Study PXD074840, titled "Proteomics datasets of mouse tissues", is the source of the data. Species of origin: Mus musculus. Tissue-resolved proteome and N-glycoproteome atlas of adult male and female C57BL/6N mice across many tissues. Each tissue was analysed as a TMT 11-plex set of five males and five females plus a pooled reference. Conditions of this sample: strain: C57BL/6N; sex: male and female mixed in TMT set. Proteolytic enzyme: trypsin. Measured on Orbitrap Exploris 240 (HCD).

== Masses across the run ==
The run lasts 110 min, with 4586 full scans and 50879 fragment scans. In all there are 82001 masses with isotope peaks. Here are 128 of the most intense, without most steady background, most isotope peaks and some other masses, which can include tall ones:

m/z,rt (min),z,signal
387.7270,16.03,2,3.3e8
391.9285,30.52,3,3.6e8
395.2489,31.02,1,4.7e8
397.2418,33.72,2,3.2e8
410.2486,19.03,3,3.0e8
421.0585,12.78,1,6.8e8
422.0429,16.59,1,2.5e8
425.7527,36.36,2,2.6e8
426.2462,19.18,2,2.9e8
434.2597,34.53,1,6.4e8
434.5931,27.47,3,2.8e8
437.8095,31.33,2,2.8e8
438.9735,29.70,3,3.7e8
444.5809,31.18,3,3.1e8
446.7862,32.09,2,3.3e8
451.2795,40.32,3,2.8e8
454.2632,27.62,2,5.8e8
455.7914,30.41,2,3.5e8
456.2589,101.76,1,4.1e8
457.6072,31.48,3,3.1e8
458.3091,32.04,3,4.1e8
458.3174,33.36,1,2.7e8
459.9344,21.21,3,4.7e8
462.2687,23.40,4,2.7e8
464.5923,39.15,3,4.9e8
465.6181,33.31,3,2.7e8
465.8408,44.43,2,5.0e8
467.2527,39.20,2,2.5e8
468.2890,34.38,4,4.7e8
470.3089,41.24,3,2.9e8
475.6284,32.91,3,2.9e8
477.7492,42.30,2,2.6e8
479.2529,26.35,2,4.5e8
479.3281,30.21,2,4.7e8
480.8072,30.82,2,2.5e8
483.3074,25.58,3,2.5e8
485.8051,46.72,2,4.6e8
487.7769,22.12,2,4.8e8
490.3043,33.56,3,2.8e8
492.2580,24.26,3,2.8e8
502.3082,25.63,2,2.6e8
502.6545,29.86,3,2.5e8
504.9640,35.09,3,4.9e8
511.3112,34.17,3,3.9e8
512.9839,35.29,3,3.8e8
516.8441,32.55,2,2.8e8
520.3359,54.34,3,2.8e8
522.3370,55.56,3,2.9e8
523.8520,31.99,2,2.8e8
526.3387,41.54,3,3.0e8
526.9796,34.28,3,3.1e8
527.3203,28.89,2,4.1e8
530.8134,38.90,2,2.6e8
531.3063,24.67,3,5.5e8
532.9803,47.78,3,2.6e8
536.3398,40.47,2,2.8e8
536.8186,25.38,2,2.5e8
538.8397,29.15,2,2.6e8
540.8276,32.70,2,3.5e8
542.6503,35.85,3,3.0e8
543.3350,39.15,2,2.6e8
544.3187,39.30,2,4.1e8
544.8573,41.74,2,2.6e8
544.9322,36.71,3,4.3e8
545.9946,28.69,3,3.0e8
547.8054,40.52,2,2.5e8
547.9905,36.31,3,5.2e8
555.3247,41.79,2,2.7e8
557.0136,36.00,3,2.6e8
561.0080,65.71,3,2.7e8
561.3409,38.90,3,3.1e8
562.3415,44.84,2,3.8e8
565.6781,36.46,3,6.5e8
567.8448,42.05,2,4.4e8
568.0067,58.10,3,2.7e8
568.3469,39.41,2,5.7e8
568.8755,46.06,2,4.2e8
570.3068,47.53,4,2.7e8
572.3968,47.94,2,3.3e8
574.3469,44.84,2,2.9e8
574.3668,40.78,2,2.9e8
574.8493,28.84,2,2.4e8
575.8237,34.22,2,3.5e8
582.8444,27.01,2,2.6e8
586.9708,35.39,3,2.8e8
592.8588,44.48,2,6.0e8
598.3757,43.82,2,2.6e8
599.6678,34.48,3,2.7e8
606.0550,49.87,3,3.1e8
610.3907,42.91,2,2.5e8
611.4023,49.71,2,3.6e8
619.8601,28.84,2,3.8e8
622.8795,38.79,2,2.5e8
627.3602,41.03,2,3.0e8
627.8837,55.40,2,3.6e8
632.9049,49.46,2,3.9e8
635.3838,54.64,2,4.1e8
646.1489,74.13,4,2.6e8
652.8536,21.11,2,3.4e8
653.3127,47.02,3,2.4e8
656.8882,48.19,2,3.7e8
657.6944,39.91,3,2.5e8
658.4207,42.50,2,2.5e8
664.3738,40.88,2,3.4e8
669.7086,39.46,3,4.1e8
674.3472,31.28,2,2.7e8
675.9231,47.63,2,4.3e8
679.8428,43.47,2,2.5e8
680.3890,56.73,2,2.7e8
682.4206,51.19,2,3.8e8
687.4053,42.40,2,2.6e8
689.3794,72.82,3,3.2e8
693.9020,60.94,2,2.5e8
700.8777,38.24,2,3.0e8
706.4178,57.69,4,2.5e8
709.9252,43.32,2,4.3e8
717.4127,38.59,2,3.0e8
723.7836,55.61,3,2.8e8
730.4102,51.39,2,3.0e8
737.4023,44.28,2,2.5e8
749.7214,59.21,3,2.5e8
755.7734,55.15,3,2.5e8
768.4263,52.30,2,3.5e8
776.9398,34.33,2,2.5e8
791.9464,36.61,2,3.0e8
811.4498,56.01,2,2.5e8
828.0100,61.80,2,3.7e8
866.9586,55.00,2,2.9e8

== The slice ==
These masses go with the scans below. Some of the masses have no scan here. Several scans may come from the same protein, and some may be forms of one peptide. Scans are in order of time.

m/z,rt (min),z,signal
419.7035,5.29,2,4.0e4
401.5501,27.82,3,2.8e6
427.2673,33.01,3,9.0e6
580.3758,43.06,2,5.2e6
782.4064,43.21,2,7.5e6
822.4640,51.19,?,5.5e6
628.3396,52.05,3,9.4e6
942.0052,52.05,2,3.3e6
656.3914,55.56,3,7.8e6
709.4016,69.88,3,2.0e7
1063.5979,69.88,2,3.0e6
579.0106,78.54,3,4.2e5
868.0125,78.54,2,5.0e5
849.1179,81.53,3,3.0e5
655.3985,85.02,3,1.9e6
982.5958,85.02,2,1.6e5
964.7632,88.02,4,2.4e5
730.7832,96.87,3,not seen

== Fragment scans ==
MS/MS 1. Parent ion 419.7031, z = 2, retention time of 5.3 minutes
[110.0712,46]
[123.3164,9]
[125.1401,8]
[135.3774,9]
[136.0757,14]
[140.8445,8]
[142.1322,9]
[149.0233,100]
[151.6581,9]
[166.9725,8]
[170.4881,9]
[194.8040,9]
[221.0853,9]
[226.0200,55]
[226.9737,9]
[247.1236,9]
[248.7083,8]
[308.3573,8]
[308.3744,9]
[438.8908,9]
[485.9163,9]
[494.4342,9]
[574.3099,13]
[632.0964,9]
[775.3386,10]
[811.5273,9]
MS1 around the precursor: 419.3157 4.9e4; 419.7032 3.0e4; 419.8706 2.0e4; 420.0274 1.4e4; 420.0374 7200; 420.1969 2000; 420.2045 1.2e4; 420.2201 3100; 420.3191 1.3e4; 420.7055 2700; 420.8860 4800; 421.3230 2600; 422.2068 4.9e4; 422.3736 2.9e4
Likeliest peptide: no reliable match

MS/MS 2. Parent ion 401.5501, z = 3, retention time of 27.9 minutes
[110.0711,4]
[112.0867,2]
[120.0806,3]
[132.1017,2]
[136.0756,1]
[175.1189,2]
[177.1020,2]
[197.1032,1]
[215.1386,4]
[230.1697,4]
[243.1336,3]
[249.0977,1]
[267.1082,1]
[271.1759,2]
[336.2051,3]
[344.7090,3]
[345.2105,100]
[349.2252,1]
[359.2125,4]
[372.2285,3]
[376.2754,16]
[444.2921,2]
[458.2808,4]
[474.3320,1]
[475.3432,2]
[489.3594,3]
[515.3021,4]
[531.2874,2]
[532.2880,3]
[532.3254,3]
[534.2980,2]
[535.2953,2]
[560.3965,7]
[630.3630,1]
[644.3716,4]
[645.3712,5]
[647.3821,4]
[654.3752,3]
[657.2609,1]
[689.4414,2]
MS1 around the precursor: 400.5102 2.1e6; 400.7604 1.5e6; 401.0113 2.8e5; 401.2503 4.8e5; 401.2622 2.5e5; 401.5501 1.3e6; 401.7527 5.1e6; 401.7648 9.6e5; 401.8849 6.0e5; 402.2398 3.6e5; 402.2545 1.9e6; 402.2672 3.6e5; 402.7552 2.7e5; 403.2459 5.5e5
Likeliest peptide: EHGAFDAVK(tmt), fair, 65%
Peak labels: 110.07 -> imm H; 120.08 -> imm F; 230.17 -> whole tag; 249.10 -> b2-H2O; 267.11 -> b2; 376.28 -> y1; 475.34 -> y2; 644.37 -> y4-NH3; 657.26 -> b6

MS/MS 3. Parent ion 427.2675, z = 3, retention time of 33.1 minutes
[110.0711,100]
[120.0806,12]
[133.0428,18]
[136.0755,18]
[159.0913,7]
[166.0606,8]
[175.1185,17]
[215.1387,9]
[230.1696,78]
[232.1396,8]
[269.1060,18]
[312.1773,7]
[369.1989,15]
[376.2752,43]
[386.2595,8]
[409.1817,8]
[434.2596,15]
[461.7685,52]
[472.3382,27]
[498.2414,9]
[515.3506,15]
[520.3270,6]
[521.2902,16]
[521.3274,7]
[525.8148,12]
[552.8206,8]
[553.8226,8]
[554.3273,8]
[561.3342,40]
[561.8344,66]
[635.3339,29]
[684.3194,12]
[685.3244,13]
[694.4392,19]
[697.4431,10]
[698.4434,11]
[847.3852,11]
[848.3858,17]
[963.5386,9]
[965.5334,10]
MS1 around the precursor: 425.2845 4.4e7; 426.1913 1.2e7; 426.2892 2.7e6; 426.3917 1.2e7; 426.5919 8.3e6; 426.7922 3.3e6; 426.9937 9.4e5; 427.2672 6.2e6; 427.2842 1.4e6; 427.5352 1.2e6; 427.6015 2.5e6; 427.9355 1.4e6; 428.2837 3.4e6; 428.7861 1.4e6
Likeliest peptide: (tmt)-GFSNLRK(tmt), firm, 98%
Peak labels: 120.08 -> imm F; 230.17 -> whole tag; 376.28 -> y1; 434.26 -> b2; 515.35 -> y2-NH3; 521.29 -> b3; 635.33 -> b4

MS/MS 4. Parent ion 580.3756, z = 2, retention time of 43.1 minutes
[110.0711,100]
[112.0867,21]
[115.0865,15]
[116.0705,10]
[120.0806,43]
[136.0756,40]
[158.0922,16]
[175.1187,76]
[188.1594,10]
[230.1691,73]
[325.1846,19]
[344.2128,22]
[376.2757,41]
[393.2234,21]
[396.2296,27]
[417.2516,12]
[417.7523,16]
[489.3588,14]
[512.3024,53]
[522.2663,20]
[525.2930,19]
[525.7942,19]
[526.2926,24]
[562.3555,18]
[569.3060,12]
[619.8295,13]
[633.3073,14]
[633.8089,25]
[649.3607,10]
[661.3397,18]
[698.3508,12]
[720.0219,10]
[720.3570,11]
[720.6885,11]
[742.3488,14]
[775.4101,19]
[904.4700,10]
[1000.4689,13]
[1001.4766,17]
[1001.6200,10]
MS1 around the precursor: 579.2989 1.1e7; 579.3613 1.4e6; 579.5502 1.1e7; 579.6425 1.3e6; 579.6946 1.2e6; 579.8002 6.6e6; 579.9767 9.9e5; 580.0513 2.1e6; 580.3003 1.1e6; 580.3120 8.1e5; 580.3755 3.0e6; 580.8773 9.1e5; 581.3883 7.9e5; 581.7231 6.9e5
Likeliest peptide: (tmt)-GGVDILK(tmt), speculative, 35%
Peak labels: 230.17 -> whole tag; 344.21 -> b2; 376.28 -> y1; 489.36 -> y2

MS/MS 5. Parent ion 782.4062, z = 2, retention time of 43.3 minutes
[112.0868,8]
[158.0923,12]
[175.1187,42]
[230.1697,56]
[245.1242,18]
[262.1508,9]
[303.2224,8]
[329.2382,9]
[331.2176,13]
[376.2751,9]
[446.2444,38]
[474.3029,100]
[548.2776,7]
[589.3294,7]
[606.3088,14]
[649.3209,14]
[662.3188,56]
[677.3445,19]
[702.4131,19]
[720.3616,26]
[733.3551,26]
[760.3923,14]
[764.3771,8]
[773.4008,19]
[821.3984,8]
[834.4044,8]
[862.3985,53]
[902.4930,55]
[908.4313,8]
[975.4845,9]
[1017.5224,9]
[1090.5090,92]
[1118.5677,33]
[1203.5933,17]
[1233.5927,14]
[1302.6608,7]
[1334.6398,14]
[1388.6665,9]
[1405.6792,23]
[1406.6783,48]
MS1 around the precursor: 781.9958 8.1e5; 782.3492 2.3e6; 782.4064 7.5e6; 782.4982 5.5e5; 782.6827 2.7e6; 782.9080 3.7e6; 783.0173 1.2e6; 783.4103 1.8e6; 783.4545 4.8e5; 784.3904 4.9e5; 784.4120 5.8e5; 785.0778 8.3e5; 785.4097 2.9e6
Likeliest peptide: (tmt)-TDTDAELDLVSR, firm, 99%
Peak labels: 112.09 -> imm R-NH3; 158.09 -> y1-NH3; 175.12 -> y1; 230.17 -> whole tag; 245.12 -> y2-NH3; 262.15 -> y2; 303.22 -> a1; 331.22 -> b1; 446.24 -> b2; 474.30 -> y4; 589.33 -> y5; 662.32 -> b4; 702.41 -> y6; 733.36 -> b5; 773.40 -> p-H2O++; 834.40 -> a6; 862.40 -> b6; 902.49 -> y8; 975.48 -> b7; 1017.52 -> y9; 1090.51 -> b8; 1118.57 -> y10; 1203.59 -> b9; 1233.59 -> y11; 1302.66 -> b10

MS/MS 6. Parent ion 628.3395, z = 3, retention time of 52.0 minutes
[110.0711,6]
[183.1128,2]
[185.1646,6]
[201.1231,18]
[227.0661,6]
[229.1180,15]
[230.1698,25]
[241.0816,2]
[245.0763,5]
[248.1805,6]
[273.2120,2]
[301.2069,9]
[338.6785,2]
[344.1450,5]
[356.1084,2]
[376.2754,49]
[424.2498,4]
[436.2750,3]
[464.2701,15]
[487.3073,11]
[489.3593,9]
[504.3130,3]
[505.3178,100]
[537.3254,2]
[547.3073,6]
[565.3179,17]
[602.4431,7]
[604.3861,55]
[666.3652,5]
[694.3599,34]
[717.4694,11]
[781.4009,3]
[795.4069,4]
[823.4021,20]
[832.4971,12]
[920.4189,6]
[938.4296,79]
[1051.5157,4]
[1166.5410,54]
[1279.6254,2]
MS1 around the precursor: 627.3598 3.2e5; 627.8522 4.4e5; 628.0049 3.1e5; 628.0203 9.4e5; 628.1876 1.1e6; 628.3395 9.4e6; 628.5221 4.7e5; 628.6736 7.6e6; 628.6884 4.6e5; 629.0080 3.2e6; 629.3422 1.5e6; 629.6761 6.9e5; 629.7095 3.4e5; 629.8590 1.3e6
Likeliest peptide: (tmt)-AYTEEDLDLVEK(tmt), firm, 99%
Peak labels: 201.12 -> DL-CO internal; 227.07 -> ED-H2O internal; 229.12 -> DL internal; 230.17 -> whole tag; 245.08 -> ED internal; 273.21 -> a1; 301.21 -> b1; 344.15 -> DLD internal; 376.28 -> y1; 436.28 -> a2; 464.27 -> b2; 487.31 -> y2-H2O; 505.32 -> y2; 537.33 -> a3; 547.31 -> b3-H2O; 565.32 -> b3; 604.39 -> y3; 666.37 -> a4; 694.36 -> b4; 717.47 -> y4; 795.41 -> a5; 823.40 -> b5; 832.50 -> y5; 920.42 -> b6-H2O; 938.43 -> b6; 1051.52 -> b7; 1166.54 -> b8; 1279.63 -> b9

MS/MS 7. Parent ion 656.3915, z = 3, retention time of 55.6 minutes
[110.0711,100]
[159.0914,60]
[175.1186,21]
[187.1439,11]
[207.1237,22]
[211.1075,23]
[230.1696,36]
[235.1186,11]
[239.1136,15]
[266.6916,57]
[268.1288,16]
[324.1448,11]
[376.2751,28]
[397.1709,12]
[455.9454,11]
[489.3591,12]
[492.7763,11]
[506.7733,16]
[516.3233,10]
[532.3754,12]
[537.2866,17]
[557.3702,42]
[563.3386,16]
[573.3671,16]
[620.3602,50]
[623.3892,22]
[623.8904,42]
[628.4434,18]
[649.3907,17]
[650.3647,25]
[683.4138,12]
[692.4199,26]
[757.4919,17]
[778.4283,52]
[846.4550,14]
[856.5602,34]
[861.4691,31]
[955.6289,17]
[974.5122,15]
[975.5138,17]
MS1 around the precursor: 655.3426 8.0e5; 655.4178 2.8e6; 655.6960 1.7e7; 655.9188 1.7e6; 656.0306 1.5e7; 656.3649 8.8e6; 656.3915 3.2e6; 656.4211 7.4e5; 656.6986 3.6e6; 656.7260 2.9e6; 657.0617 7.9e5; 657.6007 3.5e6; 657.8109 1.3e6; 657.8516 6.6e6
Likeliest peptide: (tmt)-YSGLQPHVVVLVATVR, good, 90%
Peak labels: 110.07 -> imm H; 175.12 -> y1; 230.17 -> whole tag; 506.77 -> b7++; 537.29 -> b3; 650.36 -> b4; 757.49 -> y7; 778.43 -> b5; 856.56 -> y8; 955.63 -> y9

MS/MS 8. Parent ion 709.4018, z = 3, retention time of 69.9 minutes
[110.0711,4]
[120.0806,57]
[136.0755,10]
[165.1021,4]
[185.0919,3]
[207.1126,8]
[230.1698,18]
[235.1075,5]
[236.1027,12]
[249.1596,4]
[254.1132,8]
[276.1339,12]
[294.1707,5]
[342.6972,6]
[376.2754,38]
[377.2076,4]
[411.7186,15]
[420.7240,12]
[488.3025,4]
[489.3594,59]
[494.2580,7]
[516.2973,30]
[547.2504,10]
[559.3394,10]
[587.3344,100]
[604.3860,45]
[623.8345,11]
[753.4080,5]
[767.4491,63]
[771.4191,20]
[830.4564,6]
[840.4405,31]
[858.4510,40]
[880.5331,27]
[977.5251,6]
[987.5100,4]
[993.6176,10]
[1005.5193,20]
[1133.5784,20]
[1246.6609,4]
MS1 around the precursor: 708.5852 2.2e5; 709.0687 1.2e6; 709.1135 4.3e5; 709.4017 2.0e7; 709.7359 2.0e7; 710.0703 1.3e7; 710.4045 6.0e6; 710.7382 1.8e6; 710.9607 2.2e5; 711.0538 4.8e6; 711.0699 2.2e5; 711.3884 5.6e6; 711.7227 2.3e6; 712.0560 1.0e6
Likeliest peptide: (tmt)-ASQAPSSFQLLYDLK(tmt), firm, 99%
Peak labels: 120.08 -> imm F; 136.08 -> imm Y; 185.09 -> PS internal; 207.11 -> SF-CO internal; 230.17 -> whole tag; 235.11 -> SF internal; 276.13 -> FQ internal; 376.28 -> y1; 488.30 -> a3; 489.36 -> y2; 516.30 -> b3; 547.25 -> PSSFQ internal; 559.34 -> a4; 587.33 -> b4; 604.39 -> y3; 753.41 -> b6-H2O; 767.45 -> y4; 771.42 -> b6; 830.46 -> a7; 840.44 -> b7-H2O; 858.45 -> b7; 880.53 -> y5; 977.53 -> a8; 987.51 -> b8-H2O; 993.62 -> y6; 1005.52 -> b8; 1133.58 -> b9; 1246.66 -> b10

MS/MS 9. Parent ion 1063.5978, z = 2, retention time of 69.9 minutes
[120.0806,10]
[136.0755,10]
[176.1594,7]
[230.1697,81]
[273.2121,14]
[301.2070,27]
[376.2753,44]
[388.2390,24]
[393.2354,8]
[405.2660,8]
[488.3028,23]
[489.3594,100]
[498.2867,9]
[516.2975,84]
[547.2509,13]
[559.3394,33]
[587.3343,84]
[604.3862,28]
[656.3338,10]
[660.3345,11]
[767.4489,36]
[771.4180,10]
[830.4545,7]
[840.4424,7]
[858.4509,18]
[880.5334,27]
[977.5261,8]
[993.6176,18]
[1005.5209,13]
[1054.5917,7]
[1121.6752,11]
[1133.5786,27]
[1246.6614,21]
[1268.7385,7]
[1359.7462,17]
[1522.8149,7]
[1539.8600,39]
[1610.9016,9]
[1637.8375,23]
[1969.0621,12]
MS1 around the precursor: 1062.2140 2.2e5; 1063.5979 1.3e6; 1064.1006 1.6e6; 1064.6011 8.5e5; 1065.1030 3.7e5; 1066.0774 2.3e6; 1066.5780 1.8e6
Same neutral mass as scan 8, at another charge and at about the same time. Shared peaks include that scan's b9, b10, y1, y2, y3, y4, y5 and y6.
Likeliest peptide: (tmt)-ASQAPSSFQLLYDLK(tmt), firm, 99%
Peak labels: 120.08 -> imm F; 136.08 -> imm Y; 230.17 -> whole tag; 273.21 -> a1; 301.21 -> b1; 376.28 -> y1; 388.24 -> b2; 488.30 -> a3; 489.36 -> y2; 498.29 -> b3-H2O; 516.30 -> b3; 547.25 -> PSSFQ internal; 559.34 -> a4; 587.33 -> b4; 604.39 -> y3; 660.33 -> PSSFQL internal; 767.45 -> y4; 771.42 -> b6; 830.45 -> a7; 840.44 -> b7-H2O; 858.45 -> b7; 880.53 -> y5; 977.53 -> a8; 993.62 -> y6; 1005.52 -> b8; 1054.59 -> p-H2O++; 1121.68 -> y7; 1133.58 -> b9; 1246.66 -> b10; 1268.74 -> y8; 1359.75 -> b11; 1522.81 -> b12; 1539.86 -> y11; 1610.90 -> y12; 1637.84 -> b13

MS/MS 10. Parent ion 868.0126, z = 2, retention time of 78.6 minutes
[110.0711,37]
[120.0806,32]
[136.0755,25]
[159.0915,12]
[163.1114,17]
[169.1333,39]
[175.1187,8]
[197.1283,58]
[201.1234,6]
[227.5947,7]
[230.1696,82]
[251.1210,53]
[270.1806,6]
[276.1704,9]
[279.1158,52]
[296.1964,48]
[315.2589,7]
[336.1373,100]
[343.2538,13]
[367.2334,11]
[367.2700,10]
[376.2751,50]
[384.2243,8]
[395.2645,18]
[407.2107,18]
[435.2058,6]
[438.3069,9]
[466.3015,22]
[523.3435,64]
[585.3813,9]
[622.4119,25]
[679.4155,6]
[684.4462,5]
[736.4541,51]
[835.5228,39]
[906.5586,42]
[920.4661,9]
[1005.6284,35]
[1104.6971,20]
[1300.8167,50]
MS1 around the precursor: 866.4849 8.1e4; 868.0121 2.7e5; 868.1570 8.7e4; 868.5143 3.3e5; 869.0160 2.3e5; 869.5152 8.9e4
Likeliest peptide: MFGVPVVVAVNVFK(tmt), firm, 99%
Peak labels: 120.08 -> imm F; 169.13 -> VP-CO internal; 197.13 -> VP internal; 230.17 -> whole tag; 251.12 -> a2; 270.18 -> VVA internal; 279.12 -> b2; 296.20 -> VPV internal; 336.14 -> b3; 376.28 -> y1; 384.22 -> VAVN internal; 395.26 -> VPVV internal; 407.21 -> a4; 435.21 -> b4; 466.30 -> PVVVA internal; 523.34 -> y2; 622.41 -> y3; 736.45 -> y4; 835.52 -> y5; 906.56 -> y6; 1005.63 -> y7; 1104.70 -> y8; 1300.82 -> y10

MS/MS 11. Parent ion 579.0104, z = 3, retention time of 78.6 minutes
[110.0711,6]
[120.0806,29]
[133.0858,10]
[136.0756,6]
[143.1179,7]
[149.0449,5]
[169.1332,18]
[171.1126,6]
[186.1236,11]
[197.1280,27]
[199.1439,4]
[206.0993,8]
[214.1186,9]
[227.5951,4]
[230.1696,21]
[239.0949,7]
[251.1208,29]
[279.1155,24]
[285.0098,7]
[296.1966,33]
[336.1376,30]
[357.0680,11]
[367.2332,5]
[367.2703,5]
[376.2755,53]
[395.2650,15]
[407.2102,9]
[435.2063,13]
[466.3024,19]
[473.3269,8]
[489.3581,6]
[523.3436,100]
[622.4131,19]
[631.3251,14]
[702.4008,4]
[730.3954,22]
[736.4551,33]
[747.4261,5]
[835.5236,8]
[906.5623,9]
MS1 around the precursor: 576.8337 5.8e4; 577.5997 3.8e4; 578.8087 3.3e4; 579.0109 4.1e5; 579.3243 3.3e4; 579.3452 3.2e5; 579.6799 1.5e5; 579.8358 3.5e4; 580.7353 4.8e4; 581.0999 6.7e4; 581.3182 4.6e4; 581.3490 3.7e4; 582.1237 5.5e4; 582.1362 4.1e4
The same neutral mass as scan 10, in a different charge state and at about the same time. Shared peaks include scan 10's b3, b4, y1, y2, y3, y4, y5 and y6.
Likeliest peptide: MFGVPVVVAVNVFK(tmt), firm, 99%
Peak labels: 120.08 -> imm F; 143.12 -> VA-CO internal; 169.13 -> VP-CO internal; 171.11 -> VA internal; 186.12 -> VN-CO internal; 197.13 -> VP internal; 199.14 -> VV internal; 214.12 -> VN internal; 230.17 -> whole tag; 251.12 -> a2; 279.12 -> b2; 296.20 -> VPV internal; 336.14 -> b3; 376.28 -> y1; 395.27 -> VPVV internal; 407.21 -> a4; 435.21 -> b4; 466.30 -> PVVVA internal; 523.34 -> y2; 622.41 -> y3; 631.33 -> b6; 702.40 -> a7; 730.40 -> b7; 736.46 -> y4; 835.52 -> y5; 906.56 -> y6

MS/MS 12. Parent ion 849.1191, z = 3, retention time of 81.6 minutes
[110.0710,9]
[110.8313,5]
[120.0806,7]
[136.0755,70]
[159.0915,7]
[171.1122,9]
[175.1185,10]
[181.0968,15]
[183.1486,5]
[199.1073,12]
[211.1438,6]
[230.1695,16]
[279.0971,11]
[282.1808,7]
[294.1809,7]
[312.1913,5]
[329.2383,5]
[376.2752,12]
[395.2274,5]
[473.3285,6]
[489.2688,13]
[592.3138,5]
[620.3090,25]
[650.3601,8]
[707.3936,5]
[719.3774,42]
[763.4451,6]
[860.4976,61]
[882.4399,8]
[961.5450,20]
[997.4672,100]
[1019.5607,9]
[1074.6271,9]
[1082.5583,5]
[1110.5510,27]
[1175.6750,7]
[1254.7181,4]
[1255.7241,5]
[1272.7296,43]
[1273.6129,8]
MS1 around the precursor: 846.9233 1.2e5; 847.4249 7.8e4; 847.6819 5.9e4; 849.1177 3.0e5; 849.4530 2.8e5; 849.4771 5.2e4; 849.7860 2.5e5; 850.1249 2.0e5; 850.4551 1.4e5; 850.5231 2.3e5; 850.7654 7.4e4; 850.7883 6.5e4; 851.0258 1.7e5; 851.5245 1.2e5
Likeliest peptide: (tmt)-VC(cam)MVYDLYPTLTPLAVAYAR, firm, 99%
Peak labels: 136.08 -> imm Y; 171.11 -> AV internal; 175.12 -> y1; 181.10 -> PT-H2O internal; 183.15 -> PL-CO internal; 199.11 -> PT internal; 211.14 -> PL internal; 230.17 -> whole tag; 279.10 -> YD internal; 282.18 -> PLA internal; 294.18 -> PTL-H2O internal; 312.19 -> PTL internal; 329.24 -> b1; 489.27 -> b2; 592.31 -> a3; 620.31 -> b3; 650.36 -> y6; 719.38 -> b4; 763.45 -> y7; 860.50 -> y8; 882.44 -> b5; 961.55 -> y9; 997.47 -> b6; 1074.63 -> y10; 1082.56 -> a7; 1110.55 -> b7; 1175.68 -> y11; 1254.72 -> y12-H2O; 1255.72 -> y12-H2O 13C; 1272.73 -> y12; 1273.61 -> b8

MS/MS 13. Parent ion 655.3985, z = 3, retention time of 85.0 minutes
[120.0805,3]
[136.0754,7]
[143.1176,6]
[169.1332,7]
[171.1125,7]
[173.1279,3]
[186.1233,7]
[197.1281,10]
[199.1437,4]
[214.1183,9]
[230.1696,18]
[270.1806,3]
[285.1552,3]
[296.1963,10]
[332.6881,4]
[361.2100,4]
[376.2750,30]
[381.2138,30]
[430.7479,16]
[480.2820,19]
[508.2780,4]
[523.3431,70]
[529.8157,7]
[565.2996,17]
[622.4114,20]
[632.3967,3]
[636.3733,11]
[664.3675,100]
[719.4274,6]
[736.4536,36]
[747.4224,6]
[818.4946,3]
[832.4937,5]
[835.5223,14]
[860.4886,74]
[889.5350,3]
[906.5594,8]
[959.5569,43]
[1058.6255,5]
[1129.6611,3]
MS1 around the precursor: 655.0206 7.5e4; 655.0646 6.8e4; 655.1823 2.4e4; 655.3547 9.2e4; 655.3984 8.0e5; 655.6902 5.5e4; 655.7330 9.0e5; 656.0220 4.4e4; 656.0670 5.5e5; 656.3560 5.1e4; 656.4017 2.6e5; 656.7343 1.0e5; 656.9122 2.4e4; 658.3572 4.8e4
Against scan 10, the neutral mass is about 229.16 Da heavier. The peaks in common include scan 10's y1, y2, y3, y4, y5 and y6. Moved by the same mass: that scan's b2 to 508.28, b3 to 565.30, b4 to 664.37.
Likeliest peptide: (tmt)-MFGVPVVVAVNVFK(tmt), firm, 99%
Peak labels: 120.08 -> imm F; 143.12 -> VA-CO internal; 169.13 -> VP-CO internal; 171.11 -> VA internal; 186.12 -> VN-CO internal; 197.13 -> VP internal; 199.14 -> VV internal; 214.12 -> VN internal; 230.17 -> whole tag; 270.18 -> VVA internal; 285.16 -> AVN internal; 296.20 -> VPV internal; 361.21 -> b1; 376.28 -> y1; 480.28 -> a2; 508.28 -> b2; 523.34 -> y2; 565.30 -> b3; 622.41 -> y3; 636.37 -> a4; 664.37 -> b4; 719.43 -> y4-NH3; 736.45 -> y4; 818.49 -> y5-NH3; 832.49 -> a6; 835.52 -> y5; 860.49 -> b6; 889.54 -> y6-NH3; 906.56 -> y6; 959.56 -> b7; 1058.63 -> b8; 1129.66 -> b9

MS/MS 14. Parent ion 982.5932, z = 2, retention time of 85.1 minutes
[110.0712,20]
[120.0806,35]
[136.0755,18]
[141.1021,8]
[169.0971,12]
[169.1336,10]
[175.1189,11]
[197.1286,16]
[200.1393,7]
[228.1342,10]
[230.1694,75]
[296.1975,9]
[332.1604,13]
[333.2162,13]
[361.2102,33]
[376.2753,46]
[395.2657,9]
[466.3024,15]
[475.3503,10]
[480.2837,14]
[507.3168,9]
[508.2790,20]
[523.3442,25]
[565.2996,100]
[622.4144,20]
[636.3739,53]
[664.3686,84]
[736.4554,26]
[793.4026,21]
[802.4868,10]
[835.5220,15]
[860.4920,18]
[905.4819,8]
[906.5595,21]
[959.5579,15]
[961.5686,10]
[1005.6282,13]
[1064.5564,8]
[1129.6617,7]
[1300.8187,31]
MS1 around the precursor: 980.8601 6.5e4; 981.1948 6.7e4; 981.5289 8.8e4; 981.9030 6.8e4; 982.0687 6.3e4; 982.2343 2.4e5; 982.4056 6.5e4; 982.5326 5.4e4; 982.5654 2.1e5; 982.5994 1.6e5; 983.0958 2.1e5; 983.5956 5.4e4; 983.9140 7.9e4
Same neutral mass as scan 13, at another charge and at about the same time. Recurring here: scan 13's b7, b9, y1, y2, y3, y4, y5 and y6.
Likeliest peptide: (tmt)-MFGVPVVVAVNVFK(tmt), firm, 99%
Peak labels: 120.08 -> imm F; 169.13 -> VP-CO internal; 197.13 -> VP internal; 230.17 -> whole tag; 296.20 -> VPV internal; 333.22 -> a1; 361.21 -> b1; 376.28 -> y1; 395.27 -> VPVV internal; 466.30 -> PVVVA internal; 480.28 -> a2; 508.28 -> b2; 523.34 -> y2; 565.30 -> b3; 622.41 -> y3; 636.37 -> a4; 664.37 -> b4; 736.46 -> y4; 802.49 -> y13++; 835.52 -> y5; 860.49 -> b6; 906.56 -> y6; 959.56 -> b7; 1005.63 -> y7; 1129.66 -> b9; 1300.82 -> y10

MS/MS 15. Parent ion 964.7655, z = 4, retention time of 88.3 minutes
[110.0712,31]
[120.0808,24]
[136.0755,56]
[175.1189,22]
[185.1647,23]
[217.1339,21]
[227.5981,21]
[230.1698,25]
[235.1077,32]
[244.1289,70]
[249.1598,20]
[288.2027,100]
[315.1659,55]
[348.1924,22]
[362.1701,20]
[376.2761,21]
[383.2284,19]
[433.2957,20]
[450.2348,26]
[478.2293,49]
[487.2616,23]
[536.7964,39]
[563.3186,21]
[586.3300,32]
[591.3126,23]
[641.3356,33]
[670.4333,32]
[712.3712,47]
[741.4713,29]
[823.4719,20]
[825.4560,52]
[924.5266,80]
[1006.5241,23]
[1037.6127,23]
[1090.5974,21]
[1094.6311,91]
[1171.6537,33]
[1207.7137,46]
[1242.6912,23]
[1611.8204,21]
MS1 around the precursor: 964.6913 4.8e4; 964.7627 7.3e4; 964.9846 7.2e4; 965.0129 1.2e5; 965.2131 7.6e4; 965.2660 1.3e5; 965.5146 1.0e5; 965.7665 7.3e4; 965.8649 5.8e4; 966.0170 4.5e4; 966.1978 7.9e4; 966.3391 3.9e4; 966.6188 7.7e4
Likeliest peptide: SGVAYIVAPSGSTADK(tmt)VVIEAC(cam)DELGIVLAHTDLR, good, 90%
Peak labels: 110.07 -> imm H; 136.08 -> imm Y; 175.12 -> y1; 230.17 -> whole tag; 235.11 -> AY internal; 244.13 -> b3; 288.20 -> y2; 315.17 -> b4; 348.19 -> AYI internal; 450.23 -> a5; 478.23 -> b5; 563.32 -> a6; 591.31 -> b6; 641.34 -> y5; 712.37 -> y6; 825.46 -> y7; 924.53 -> y8; 1037.61 -> y9; 1094.63 -> y10; 1207.71 -> y11; 1611.82 -> y14

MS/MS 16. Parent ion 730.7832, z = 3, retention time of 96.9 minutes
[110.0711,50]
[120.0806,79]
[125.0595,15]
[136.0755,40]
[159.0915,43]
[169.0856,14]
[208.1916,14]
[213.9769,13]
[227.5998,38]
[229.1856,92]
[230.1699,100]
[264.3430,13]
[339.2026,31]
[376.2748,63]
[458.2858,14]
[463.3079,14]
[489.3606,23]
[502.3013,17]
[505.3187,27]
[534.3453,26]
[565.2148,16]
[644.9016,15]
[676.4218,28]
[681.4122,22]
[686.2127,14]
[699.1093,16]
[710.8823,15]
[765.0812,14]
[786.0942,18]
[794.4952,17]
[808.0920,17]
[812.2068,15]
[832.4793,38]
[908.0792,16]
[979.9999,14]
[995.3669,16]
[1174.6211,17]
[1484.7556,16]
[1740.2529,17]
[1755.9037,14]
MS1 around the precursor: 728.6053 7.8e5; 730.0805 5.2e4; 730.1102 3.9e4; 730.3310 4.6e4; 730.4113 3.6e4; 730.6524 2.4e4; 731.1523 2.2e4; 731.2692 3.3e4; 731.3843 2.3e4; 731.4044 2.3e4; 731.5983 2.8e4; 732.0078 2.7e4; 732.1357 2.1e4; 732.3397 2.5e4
Likeliest peptide: (tmt)-GMTLVTPLQLLLFASK(tmt), good, 85%
Peak labels: 120.08 -> imm F; 230.17 -> whole tag; 339.20 -> PLQ internal; 376.27 -> y1; 463.31 -> y2; 534.35 -> y3; 681.41 -> y4; 794.50 -> y5; 832.48 -> b6

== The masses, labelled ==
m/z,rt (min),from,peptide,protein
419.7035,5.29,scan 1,not assigned,-
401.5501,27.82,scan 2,EHGAFDAVK(tmt) (uncertain),"Mthfd1, if the peptide is right"
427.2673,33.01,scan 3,(tmt)-GFSNLRK(tmt),Mthfd1
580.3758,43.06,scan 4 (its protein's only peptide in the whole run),(tmt)-GGVDILK(tmt) (only a guess),"Tshz1, if the peptide is right (rests on one peptide)"
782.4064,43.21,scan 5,(tmt)-TDTDAELDLVSR,Mthfd1
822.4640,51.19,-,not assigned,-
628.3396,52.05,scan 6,(tmt)-AYTEEDLDLVEK(tmt),Mthfd1
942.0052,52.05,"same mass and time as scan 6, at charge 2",(tmt)-AYTEEDLDLVEK(tmt),Mthfd1
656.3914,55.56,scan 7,(tmt)-YSGLQPHVVVLVATVR,Mthfd1
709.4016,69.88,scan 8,(tmt)-ASQAPSSFQLLYDLK(tmt),Mthfd1
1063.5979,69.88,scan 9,(tmt)-ASQAPSSFQLLYDLK(tmt),Mthfd1
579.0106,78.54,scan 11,MFGVPVVVAVNVFK(tmt),Mthfd1
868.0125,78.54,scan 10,MFGVPVVVAVNVFK(tmt),Mthfd1
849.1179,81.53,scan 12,(tmt)-VC(cam)MVYDLYPTLTPLAVAYAR,Atic
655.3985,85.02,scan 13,(tmt)-MFGVPVVVAVNVFK(tmt),Mthfd1
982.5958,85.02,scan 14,(tmt)-MFGVPVVVAVNVFK(tmt),Mthfd1
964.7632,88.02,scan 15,SGVAYIVAPSGSTADK(tmt)VVIEAC(cam)DELGIVLAHTDLR,Atic
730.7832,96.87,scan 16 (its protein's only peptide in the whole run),(tmt)-GMTLVTPLQLLLFASK(tmt),Dhx9 (rests on one peptide)

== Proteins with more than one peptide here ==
- Scans 3, 5, 6, 7, 8, 9, 10, 11, 13 and 14: 6 peptides of C-1-tetrahydrofolate synthase, cytoplasmic (Mthfd1, Q922D8). These scans cover residues 687-702, 722-740, 747-772 and 805-819 of its 935 residues. Scan 2 may belong here too.
- Scans 12 and 15: 2 peptides of Bifunctional purine biosynthesis protein ATIC (Atic, Q9CWJ9). These scans cover residues 286-305 and 554-588 of its 592 residues.